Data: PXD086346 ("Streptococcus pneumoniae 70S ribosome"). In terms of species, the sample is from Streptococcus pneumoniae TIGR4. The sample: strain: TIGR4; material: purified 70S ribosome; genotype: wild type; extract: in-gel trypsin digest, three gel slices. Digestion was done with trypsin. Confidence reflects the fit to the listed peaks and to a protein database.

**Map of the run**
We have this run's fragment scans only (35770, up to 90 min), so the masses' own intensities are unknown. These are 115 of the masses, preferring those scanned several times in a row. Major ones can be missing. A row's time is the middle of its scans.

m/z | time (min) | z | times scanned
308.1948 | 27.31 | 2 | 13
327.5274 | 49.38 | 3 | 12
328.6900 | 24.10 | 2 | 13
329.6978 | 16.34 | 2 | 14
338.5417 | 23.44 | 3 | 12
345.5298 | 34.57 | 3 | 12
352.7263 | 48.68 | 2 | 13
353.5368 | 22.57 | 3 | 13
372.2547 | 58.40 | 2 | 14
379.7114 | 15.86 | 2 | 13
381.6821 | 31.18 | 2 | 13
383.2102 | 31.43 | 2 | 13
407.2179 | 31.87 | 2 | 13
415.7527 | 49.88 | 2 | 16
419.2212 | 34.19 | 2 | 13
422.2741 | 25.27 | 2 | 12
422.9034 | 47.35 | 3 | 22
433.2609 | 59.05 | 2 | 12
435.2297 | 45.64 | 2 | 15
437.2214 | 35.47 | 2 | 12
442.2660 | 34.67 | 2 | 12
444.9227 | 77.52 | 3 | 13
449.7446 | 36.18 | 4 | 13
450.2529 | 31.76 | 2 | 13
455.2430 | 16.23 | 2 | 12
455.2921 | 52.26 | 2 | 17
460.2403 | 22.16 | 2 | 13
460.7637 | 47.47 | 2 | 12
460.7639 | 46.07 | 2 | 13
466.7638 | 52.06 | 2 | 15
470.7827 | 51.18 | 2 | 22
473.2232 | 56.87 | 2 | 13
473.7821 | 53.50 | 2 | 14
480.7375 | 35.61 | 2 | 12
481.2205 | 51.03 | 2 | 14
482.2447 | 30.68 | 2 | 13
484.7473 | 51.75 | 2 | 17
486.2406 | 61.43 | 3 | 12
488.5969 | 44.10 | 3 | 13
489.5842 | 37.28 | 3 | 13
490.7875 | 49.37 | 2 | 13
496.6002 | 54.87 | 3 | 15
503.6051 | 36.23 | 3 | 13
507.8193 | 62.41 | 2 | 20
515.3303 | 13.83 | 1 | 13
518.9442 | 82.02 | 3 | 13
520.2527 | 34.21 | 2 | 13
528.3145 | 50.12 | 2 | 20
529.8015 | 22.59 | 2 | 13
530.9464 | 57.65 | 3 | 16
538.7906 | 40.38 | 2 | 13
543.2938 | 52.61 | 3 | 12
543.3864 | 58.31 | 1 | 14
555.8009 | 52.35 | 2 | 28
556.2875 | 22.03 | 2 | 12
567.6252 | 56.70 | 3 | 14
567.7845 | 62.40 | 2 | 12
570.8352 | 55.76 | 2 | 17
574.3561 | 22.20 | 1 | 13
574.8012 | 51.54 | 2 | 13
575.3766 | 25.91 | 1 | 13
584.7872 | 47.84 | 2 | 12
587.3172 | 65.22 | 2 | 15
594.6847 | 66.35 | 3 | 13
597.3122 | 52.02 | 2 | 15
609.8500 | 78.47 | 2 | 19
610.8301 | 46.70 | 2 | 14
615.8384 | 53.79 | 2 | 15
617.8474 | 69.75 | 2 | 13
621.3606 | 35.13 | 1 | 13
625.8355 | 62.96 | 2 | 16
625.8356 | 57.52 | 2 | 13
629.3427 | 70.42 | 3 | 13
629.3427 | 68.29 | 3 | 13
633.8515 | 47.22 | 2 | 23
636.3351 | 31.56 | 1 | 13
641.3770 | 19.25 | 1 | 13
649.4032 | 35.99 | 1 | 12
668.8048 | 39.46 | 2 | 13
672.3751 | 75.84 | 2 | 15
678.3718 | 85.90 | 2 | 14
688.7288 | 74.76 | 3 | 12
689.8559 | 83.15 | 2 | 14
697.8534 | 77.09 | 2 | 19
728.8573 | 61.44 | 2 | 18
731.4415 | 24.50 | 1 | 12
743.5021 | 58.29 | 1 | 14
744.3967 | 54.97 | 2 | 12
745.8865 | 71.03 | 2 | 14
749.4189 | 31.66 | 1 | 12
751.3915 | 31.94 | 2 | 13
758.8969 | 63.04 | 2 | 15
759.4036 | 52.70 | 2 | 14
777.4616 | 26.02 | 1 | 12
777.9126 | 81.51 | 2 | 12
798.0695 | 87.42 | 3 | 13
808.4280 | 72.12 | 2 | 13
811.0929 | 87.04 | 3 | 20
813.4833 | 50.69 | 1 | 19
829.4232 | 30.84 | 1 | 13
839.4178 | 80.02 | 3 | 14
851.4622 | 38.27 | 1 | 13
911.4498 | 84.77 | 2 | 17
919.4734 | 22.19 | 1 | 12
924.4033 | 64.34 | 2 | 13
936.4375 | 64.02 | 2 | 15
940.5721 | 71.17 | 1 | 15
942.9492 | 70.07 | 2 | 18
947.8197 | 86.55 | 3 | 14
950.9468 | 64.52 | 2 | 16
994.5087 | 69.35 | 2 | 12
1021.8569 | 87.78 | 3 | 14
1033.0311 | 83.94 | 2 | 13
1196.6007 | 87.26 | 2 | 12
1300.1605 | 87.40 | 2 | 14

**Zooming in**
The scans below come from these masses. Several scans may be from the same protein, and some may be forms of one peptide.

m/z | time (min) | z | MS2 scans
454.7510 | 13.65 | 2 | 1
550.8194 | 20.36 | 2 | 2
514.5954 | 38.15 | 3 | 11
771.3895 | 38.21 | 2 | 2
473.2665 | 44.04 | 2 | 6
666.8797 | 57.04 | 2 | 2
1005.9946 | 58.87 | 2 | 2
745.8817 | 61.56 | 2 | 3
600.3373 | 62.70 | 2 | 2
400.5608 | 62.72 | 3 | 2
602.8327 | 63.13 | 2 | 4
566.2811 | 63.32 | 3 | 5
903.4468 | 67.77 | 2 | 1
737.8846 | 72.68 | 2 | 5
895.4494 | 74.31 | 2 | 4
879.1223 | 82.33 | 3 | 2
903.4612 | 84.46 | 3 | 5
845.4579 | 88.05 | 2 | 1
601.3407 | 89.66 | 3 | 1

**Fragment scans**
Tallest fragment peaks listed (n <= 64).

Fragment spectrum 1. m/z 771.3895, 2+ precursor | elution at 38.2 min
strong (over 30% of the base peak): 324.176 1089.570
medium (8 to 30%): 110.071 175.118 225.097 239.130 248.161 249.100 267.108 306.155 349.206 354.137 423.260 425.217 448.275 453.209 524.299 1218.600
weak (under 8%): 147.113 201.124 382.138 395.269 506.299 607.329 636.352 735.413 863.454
Candidates:
  VSHEPEQVYQVAR: 0.90
From: Choline transporter (proWX, A0A0H2URM9)
Matched peaks:
mz,ion
110.071,imm H
175.118,y1
225.097,internal-SH
249.100,internal-HE-H2O
267.108,internal-HE
306.155,b3-H2O
425.217,a4
453.209,b4
636.352,y5
735.413,y6
1089.570,y9
1218.600,y10

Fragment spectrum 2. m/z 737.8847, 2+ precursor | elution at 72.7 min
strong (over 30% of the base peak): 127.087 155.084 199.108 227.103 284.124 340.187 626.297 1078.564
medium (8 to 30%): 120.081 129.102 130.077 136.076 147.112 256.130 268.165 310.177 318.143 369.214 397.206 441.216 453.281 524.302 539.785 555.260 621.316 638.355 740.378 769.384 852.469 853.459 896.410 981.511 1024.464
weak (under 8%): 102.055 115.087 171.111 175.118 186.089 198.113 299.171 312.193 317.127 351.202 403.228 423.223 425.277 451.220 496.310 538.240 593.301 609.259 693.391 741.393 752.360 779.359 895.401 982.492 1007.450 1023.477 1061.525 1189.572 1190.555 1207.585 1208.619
Candidates:
  IGPEPEILANMYK: 0.80
  LGPEPEILANMYK: 0.15
I/L variants: identical fragment masses.
From: Choline transporter (proWX, A0A0H2URM9)
Matched peaks (first sequence):
mz,ion
102.055,imm E
129.102,y1-H2O
136.076,imm Y
147.112,y1
171.111,b2
268.165,b3
284.124,internal-GPE
299.171,internal-LAN
310.177,y2
317.127,internal-ANM
340.187,internal-PEI
369.214,a4
397.206,b4
441.216,y3
538.240,y4-NH3
539.785,y9^2+
555.260,y4
609.259,y5-NH3
626.297,y5
638.355,internal-PEILAN
852.469,y7
981.511,y8
1061.525,y9-NH3
1078.564,y9
1189.572,y10-H2O
1190.555,y10-NH3
1207.585,y10

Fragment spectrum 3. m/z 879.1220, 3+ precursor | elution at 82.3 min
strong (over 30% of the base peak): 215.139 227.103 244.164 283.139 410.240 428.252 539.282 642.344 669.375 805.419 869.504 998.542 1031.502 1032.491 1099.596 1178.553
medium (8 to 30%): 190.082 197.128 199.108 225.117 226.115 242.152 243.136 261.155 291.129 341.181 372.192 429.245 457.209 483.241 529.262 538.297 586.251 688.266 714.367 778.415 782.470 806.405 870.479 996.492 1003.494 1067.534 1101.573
Candidates:
  KGDIDIYPEFTGTVTESLLQPSPK: 0.90
From: Choline transporter (proWX, A0A0H2URM9)
Matched peaks:
mz,ion
199.108,b4-NH3^2+
227.103,internal-PE
244.164,y2
283.139,b3-H2O
410.240,y4-H2O
428.252,y4
529.262,b5
538.297,y5-H2O
539.282,y5-NH3
642.344,b6
782.470,y7
805.419,b7
869.504,y8
998.542,y9
1031.502,b9
1099.596,y10
1178.553,b10

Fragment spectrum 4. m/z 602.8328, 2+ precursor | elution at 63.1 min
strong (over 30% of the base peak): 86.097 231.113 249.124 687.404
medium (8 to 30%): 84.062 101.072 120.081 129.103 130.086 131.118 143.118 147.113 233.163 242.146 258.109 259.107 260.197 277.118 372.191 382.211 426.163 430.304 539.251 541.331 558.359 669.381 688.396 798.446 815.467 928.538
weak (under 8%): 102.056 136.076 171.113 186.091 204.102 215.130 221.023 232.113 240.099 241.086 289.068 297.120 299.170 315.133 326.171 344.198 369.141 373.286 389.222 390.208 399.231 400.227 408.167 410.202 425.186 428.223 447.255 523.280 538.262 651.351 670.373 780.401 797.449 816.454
Candidates:
  EFLQEQGLLK: 0.99
From: Choline transporter (proWX, A0A0H2URM9)
Matched peaks:
mz,ion
86.097,imm L/I
101.072,imm Q
102.056,a1
120.081,imm F
129.103,y1-H2O
130.086,y1-NH3
143.118,internal-GL-CO
147.113,y1
171.113,internal-GL
240.099,internal-QE-H2O
249.124,a2
258.109,internal-QE
259.107,b2-H2O
260.197,y2
277.118,b2
297.120,internal-EQG-H2O
299.170,internal-QGL
315.133,internal-EQG
372.191,b3-H2O
373.286,y3
389.222,internal-FLQ
390.208,b3
399.231,y7-H2O^2+
430.304,y4
541.331,y5-NH3
558.359,y5
669.381,y6-H2O
670.373,y6-NH3
687.404,y6
797.449,y7-H2O
798.446,y7-NH3
815.467,y7
928.538,y8

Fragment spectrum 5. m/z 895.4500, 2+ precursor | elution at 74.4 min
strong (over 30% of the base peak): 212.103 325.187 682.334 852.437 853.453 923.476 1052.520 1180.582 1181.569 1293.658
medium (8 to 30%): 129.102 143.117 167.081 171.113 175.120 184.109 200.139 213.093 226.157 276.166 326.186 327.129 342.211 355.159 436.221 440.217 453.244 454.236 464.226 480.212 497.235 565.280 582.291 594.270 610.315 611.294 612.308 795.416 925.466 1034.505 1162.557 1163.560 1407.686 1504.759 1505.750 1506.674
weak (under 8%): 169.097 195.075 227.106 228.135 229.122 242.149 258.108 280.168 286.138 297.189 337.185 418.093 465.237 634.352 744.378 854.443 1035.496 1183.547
Candidates:
  GIDPNLQEAGIAFGMTR: 0.99
From: Choline transporter (proWX, A0A0H2URM9)
Matched peaks:
mz,ion
143.117,a2
171.113,b2
175.120,y1
184.109,internal-PN-CO
200.139,internal-NL-CO
212.103,internal-PN
228.135,internal-NL
242.149,internal-LQ
258.108,internal-QE
276.166,y2
286.138,b3
325.187,internal-PNL
327.129,internal-DPN
440.217,internal-IDPN
453.244,internal-PNLQ
464.226,y4
480.212,b5-NH3
497.235,b5
582.291,internal-PNLQE
594.270,y5-NH3
610.315,b6
611.294,y5
682.334,y6
744.378,y14-NH3^2+
795.416,y7
852.437,y8
923.476,y9
1034.505,y10-H2O
1035.496,y10-NH3
1052.520,y10
1162.557,b12-NH3
1163.560,y11-NH3
1180.582,y11
1293.658,y12
1407.686,y13
1504.759,y14
1505.750,y14 13C

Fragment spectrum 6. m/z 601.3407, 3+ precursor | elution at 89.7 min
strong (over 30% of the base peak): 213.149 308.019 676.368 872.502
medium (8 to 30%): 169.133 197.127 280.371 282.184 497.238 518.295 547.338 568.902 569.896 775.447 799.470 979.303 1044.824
Candidates:
  KFEIPLAMPVIMSGIR: 0.90
From: Choline transporter (proWX, A0A0H2URM9)
Matched peaks:
mz,ion
518.295,b4
775.447,y7
799.470,b7
872.502,y8

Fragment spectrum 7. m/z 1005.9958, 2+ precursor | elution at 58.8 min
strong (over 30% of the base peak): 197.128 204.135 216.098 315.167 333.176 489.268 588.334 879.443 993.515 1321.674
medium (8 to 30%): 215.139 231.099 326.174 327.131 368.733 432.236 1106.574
Candidates:
  ITESQMSQLNYQVGVEGK: 0.99
From: Choline transporter (proWX, A0A0H2URM9)
Matched peaks:
mz,ion
197.128,b2-H2O
204.135,y2
215.139,b2
216.098,internal-SQ
231.099,internal-TE
315.167,y3-H2O
326.174,b3-H2O
333.176,y3
489.268,y5
588.334,y6
879.443,y8
993.515,y9
1106.574,y10
1321.674,y12

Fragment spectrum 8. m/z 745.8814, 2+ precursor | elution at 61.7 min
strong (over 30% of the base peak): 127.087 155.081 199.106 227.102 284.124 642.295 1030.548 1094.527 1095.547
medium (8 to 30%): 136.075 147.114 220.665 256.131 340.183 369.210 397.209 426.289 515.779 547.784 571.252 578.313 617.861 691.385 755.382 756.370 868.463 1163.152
Candidates:
  IGPEPEILANM[Oxidation]YK: 0.80
  LGPEPEILANM[Oxidation]YK: 0.15
I/L variants: identical fragment masses.
From: Choline transporter (proWX, A0A0H2URM9)
Matched peaks (first sequence):
mz,ion
136.075,imm Y
147.114,y1
284.124,internal-GPE
397.209,b4
547.784,y9^2+
571.252,y4
642.295,y5
691.385,y6-CH4SO
755.382,y6
868.463,y7

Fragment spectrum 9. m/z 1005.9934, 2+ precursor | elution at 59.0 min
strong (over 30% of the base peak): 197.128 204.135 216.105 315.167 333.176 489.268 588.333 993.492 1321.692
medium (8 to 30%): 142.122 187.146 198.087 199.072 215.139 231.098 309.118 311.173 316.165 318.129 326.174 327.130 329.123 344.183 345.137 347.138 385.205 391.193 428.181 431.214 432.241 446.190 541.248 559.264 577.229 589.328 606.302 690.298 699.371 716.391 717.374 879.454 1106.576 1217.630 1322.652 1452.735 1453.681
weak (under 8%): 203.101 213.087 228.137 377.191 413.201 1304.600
The same precursor as scan 7 and at about the same time. Recurring here: scan 7's b2, y2, y3, y5, y6, y8, y10 and y12.
Candidates:
  ITESQMSQLNYQVGVEGK: 0.99
From: Choline transporter (proWX, A0A0H2URM9)
Matched peaks:
mz,ion
187.146,a2
197.128,b2-H2O
203.101,internal-TE-CO
204.135,y2
213.087,internal-TE-H2O
215.139,b2
231.098,internal-TE
315.167,y3-H2O
318.129,internal-TES
326.174,b3-H2O
327.130,internal-ESQ-H2O
333.176,y3
344.183,b3
345.137,internal-ESQ
347.138,internal-SQM
385.205,internal-VGVE
413.201,b4-H2O
431.214,b4
432.241,y4
446.190,internal-TESQ
489.268,y5
559.264,b5
588.333,y6
699.371,y7-NH3
716.391,y7
879.454,y8
993.492,y9
1106.576,y10
1217.630,y11-NH3
1321.692,y12
1452.735,y13

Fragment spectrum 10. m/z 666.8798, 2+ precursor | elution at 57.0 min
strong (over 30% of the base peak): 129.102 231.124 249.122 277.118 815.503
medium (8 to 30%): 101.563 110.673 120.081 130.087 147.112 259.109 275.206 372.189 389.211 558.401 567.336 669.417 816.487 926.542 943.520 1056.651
Compared with scan 4, the neutral mass is about 128.09 Da heavier. Recurring here: that scan's b2 and y1. Shifted by that mass: scan 4's y4 to 558.401 (y5 here), y6 to 815.503 (y7 here), y8 to 1056.651 (y9 here).
Candidates:
  EFLQEQGLLKK: 0.99
From: Choline transporter (proWX, A0A0H2URM9)
Matched peaks:
mz,ion
120.081,imm F
129.102,y1-H2O
130.087,y1-NH3
147.112,y1
249.122,a2
259.109,b2-H2O
275.206,y2
277.118,b2
372.189,b3-H2O
558.401,y5
669.417,y6-NH3
815.503,y7
926.542,y8-NH3
1056.651,y9

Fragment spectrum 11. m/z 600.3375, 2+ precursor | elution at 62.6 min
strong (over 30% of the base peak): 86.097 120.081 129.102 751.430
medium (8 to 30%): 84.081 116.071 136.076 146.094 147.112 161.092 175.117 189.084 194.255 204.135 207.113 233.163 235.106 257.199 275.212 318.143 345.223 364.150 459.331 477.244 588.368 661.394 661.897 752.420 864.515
Candidates:
  TSFLYEALKK: 0.99
From: Choline transporter (proWX, A0A0H2URM9)
Matched peaks:
mz,ion
84.081,imm K-NH3
86.097,imm L/I
120.081,imm F
129.102,y1-H2O
136.076,imm Y
147.112,y1
161.092,a2
189.084,b2
207.113,internal-SF-CO
235.106,internal-SF
318.143,b3-H2O
364.150,internal-YEA
459.331,y4
588.368,y5
751.430,y6
864.515,y7

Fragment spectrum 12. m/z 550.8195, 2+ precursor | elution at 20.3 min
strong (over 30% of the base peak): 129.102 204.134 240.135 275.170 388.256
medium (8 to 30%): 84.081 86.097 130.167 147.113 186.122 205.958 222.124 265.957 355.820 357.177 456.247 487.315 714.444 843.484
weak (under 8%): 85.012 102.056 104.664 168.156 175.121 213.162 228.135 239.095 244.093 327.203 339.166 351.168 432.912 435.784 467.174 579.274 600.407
Candidates:
  EKENLVIAGK: 0.90
  EKENVIIAGK: 0.10
The fragments do not clearly separate these candidates.
From: Choline transporter (proWX, A0A0H2URM9)
Matched peaks (first sequence):
mz,ion
84.081,imm K-NH3
86.097,imm L/I
102.056,a1
129.102,y1-H2O
147.113,y1
186.122,y2-H2O
204.134,y2
228.135,internal-NL
240.135,b2-H2O
244.093,internal-EN
275.170,y3
327.203,internal-NLV
339.166,internal-ENL-H2O
357.177,internal-ENL
388.256,y4
456.247,internal-ENLV
487.315,y5
600.407,y6
714.444,y7
843.484,y8

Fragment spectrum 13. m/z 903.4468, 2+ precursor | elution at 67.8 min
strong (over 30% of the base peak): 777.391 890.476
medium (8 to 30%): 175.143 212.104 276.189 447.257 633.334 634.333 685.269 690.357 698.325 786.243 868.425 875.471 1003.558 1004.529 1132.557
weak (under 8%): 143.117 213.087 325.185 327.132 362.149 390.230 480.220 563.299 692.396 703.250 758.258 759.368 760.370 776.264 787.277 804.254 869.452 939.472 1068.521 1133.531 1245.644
Compared with scan 5, this peptide measures about 15.99 Da heavier. Moved by the same mass: scan 5's y4 to 480.220, y6 to 698.325, y8 to 868.425, y9 to 939.472, y10 to 1068.521.
Candidates:
  GIDPNLQEAGIAFGM[Oxidation]TR: 0.90
From: Choline transporter (proWX, A0A0H2URM9)
Matched peaks:
mz,ion
143.117,a2
480.220,y4
698.325,y6
868.425,y8
875.471,y9-CH4SO
939.472,y9
1068.521,y10
1245.644,y12-CH4SO

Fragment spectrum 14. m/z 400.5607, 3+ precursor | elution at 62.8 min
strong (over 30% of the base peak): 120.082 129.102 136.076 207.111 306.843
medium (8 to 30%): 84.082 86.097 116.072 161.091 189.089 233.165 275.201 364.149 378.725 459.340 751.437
Candidates:
  TSFLYEALKK: 0.60
From: Choline transporter (proWX, A0A0H2URM9), if the peptide is right
Matched peaks:
mz,ion
84.082,imm K-NH3
86.097,imm L/I
120.082,imm F
129.102,y1-H2O
136.076,imm Y
161.091,a2
189.089,b2
364.149,internal-YEA
751.437,y6

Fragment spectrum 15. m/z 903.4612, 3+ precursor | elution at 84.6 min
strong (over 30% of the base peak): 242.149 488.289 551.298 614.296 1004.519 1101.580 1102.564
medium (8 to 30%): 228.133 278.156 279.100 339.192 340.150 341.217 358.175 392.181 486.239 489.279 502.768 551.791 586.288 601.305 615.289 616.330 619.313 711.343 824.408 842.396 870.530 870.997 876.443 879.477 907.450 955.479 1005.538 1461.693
Candidates:
  YDLQVLEDDKQLFPPYQGAPLMK: 0.90
From: Choline transporter (proWX, A0A0H2URM9)
Matched peaks:
mz,ion
242.149,internal-LQ
278.156,y2
279.100,b2
358.175,internal-PPY
392.181,b3
486.239,internal-PPYQ
488.289,y4
502.768,y9^2+
551.298,y10^2+
601.305,b5-H2O
614.296,internal-PPYQGA
619.313,b5
1004.519,y9
1101.580,y10

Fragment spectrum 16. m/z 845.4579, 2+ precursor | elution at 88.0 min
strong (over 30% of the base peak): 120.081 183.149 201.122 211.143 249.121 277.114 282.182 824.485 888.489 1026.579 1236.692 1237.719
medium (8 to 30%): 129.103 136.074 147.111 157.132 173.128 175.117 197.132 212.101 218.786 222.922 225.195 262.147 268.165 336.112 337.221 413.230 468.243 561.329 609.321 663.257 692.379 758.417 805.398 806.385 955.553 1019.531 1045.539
Candidates:
  FEIPLAMPVIM[Oxidation]SGIR: 0.80
From: Choline transporter (proWX, A0A0H2URM9), if the peptide is right
Matched peaks:
mz,ion
120.081,imm F
175.117,y1
249.121,a2
277.114,b2
692.379,y6
888.489,y8
1019.531,y9

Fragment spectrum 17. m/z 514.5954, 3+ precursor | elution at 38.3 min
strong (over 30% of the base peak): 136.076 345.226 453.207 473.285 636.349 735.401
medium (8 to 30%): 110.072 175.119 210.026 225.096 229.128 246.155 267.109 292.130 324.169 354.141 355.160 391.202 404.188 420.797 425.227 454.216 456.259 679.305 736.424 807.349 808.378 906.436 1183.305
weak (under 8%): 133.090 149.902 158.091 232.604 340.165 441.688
Same neutral mass as scan 1, at another charge and at about the same time. Shared peaks include that scan's b4, y1, y5 and y6.
Candidates:
  VSHEPEQVYQVAR: 0.99
From: Choline transporter (proWX, A0A0H2URM9)
Matched peaks:
mz,ion
110.072,imm H
136.076,imm Y
158.091,y1-NH3
175.119,y1
229.128,y2-NH3
246.155,y2
267.109,internal-HE
292.130,internal-YQ
324.169,b3
345.226,y3
354.141,internal-SHE
355.160,internal-PEQ
404.188,b7^2+
453.207,b4
456.259,y4-NH3
473.285,y4
636.349,y5
679.305,b6
735.401,y6
807.349,b7
906.436,b8

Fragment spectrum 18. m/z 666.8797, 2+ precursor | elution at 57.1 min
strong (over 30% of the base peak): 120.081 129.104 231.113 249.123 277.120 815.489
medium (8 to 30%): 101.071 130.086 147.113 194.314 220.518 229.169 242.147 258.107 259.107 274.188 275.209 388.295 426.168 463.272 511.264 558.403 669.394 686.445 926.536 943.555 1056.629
Same precursor as scan 10 and at about the same time. Shared peaks include scan 10's b2, y1, y2, y5, y7 and y9.
Candidates:
  EFLQEQGLLKK: 0.99
From: Choline transporter (proWX, A0A0H2URM9)
Matched peaks:
mz,ion
101.071,imm Q
120.081,imm F
129.104,y1-H2O
130.086,y1-NH3
147.113,y1
249.123,a2
258.107,internal-QE
259.107,b2-H2O
275.209,y2
277.120,b2
388.295,y3
463.272,y8-H2O^2+
558.403,y5
686.445,y6
815.489,y7
926.536,y8-NH3
943.555,y8
1056.629,y9

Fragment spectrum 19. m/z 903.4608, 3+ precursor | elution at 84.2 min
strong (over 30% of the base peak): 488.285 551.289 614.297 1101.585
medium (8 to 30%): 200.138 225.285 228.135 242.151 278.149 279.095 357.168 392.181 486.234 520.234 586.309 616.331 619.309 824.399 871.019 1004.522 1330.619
Same precursor as scan 15 and at about the same time. The peaks in common include scan 15's b2, b3, b5, y2, y4, y9, y10 and y10^2+.
Candidates:
  YDLQVLEDDKQLFPPYQGAPLMK: 0.90
From: Choline transporter (proWX, A0A0H2URM9)
Matched peaks:
mz,ion
200.138,internal-QV-CO
228.135,internal-QV
278.149,y2
279.095,b2
392.181,b3
486.234,internal-PPYQ
488.285,y4
520.234,b4
551.289,y10^2+
619.309,b5
1004.522,y9
1101.585,y10
1330.619,b11-NH3

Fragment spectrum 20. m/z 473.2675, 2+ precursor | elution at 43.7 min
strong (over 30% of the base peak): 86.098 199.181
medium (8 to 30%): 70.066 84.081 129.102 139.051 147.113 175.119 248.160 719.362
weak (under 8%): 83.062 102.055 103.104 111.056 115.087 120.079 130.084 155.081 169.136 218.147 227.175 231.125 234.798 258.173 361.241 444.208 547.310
Candidates: no confident match

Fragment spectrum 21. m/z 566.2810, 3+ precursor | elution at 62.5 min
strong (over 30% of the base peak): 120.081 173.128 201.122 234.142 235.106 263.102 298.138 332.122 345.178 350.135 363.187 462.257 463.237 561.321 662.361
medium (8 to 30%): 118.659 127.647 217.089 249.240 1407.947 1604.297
Candidates: not identified

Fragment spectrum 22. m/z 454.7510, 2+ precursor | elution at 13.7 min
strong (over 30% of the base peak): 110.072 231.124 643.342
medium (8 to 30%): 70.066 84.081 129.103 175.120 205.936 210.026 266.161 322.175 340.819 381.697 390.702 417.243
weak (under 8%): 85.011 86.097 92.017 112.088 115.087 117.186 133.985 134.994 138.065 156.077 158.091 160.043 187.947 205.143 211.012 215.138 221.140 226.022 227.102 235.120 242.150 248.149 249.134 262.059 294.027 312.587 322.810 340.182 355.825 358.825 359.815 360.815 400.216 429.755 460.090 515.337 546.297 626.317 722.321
Candidates:
  KHPELER: 0.99
From: Choline transporter (proWX, A0A0H2URM9)
Matched peaks:
mz,ion
70.066,imm P
84.081,imm K-NH3
86.097,imm L/I
110.072,imm H
112.088,imm R-NH3
158.091,y1-NH3
175.120,y1
227.102,internal-PE
235.120,internal-HP
248.149,b2-H2O
249.134,b2-NH3
266.161,b2
322.175,y5^2+
381.697,y6-H2O^2+
390.702,y6^2+
400.216,y3-NH3
417.243,y3
626.317,y5-NH3
643.342,y5

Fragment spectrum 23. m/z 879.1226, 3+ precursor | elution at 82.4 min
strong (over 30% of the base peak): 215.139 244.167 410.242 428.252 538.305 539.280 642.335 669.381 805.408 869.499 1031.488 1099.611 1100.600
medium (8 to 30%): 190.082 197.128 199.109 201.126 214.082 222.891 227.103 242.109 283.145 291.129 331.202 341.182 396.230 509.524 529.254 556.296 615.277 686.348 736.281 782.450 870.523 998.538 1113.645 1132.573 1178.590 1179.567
The same precursor as scan 3 and at about the same time. The peaks in common include that scan's b6, b7, b9, y2, y4, y8, y9 and y10.
Candidates:
  KGDIDIYPEFTGTVTESLLQPSPK: 0.99
From: Choline transporter (proWX, A0A0H2URM9)
Matched peaks:
mz,ion
199.109,b4-NH3^2+
227.103,internal-PE
244.167,y2
283.145,b3-H2O
331.202,y3
396.230,b4-H2O
410.242,y4-H2O
428.252,y4
529.254,b5
538.305,y5-H2O
539.280,y5-NH3
556.296,y5
642.335,b6
669.381,y6
805.408,b7
869.499,y8
998.538,y9
1031.488,b9
1099.611,y10
1178.590,b10

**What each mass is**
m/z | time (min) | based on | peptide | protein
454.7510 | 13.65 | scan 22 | KHPELER | proWX
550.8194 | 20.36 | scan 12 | EKENLVIAGK | proWX
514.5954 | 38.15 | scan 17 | VSHEPEQVYQVAR | proWX
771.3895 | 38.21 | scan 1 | VSHEPEQVYQVAR | proWX
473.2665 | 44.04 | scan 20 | unlabelled | -
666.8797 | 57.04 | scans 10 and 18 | EFLQEQGLLKK | proWX
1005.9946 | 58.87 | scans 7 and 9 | ITESQMSQLNYQVGVEGK | proWX
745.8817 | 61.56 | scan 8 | IGPEPEILANM[Oxidation]YK (I or L uncertain) | proWX
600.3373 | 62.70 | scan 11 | TSFLYEALKK | proWX
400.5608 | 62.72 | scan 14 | TSFLYEALKK (uncertain) | proWX, if the peptide is right
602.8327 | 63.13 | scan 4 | EFLQEQGLLK | proWX
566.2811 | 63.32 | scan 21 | unlabelled | -
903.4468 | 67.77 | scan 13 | GIDPNLQEAGIAFGM[Oxidation]TR | proWX
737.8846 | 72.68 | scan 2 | IGPEPEILANMYK (I or L uncertain) | proWX
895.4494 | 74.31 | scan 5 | GIDPNLQEAGIAFGMTR | proWX
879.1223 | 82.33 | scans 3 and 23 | KGDIDIYPEFTGTVTESLLQPSPK | proWX
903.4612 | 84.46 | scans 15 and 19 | YDLQVLEDDKQLFPPYQGAPLMK | proWX
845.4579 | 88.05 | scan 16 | FEIPLAMPVIM[Oxidation]SGIR (uncertain) | proWX, if the peptide is right
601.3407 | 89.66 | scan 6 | KFEIPLAMPVIMSGIR | proWX

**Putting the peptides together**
- Scans 1, 2, 3, 4, 5, 6, 7, 8, 9, 10, 11, 12, 13, 15, 17, 18, 19, 22 and 23: 12 peptides of Choline transporter (proWX, A0A0H2URM9). These scans cover residues 106-122, 128-143, 233-255, 275-320, 428-450, 456-462, 471-488 and 496-506 of its 506 residues. Scans 14 and 16 may belong here too.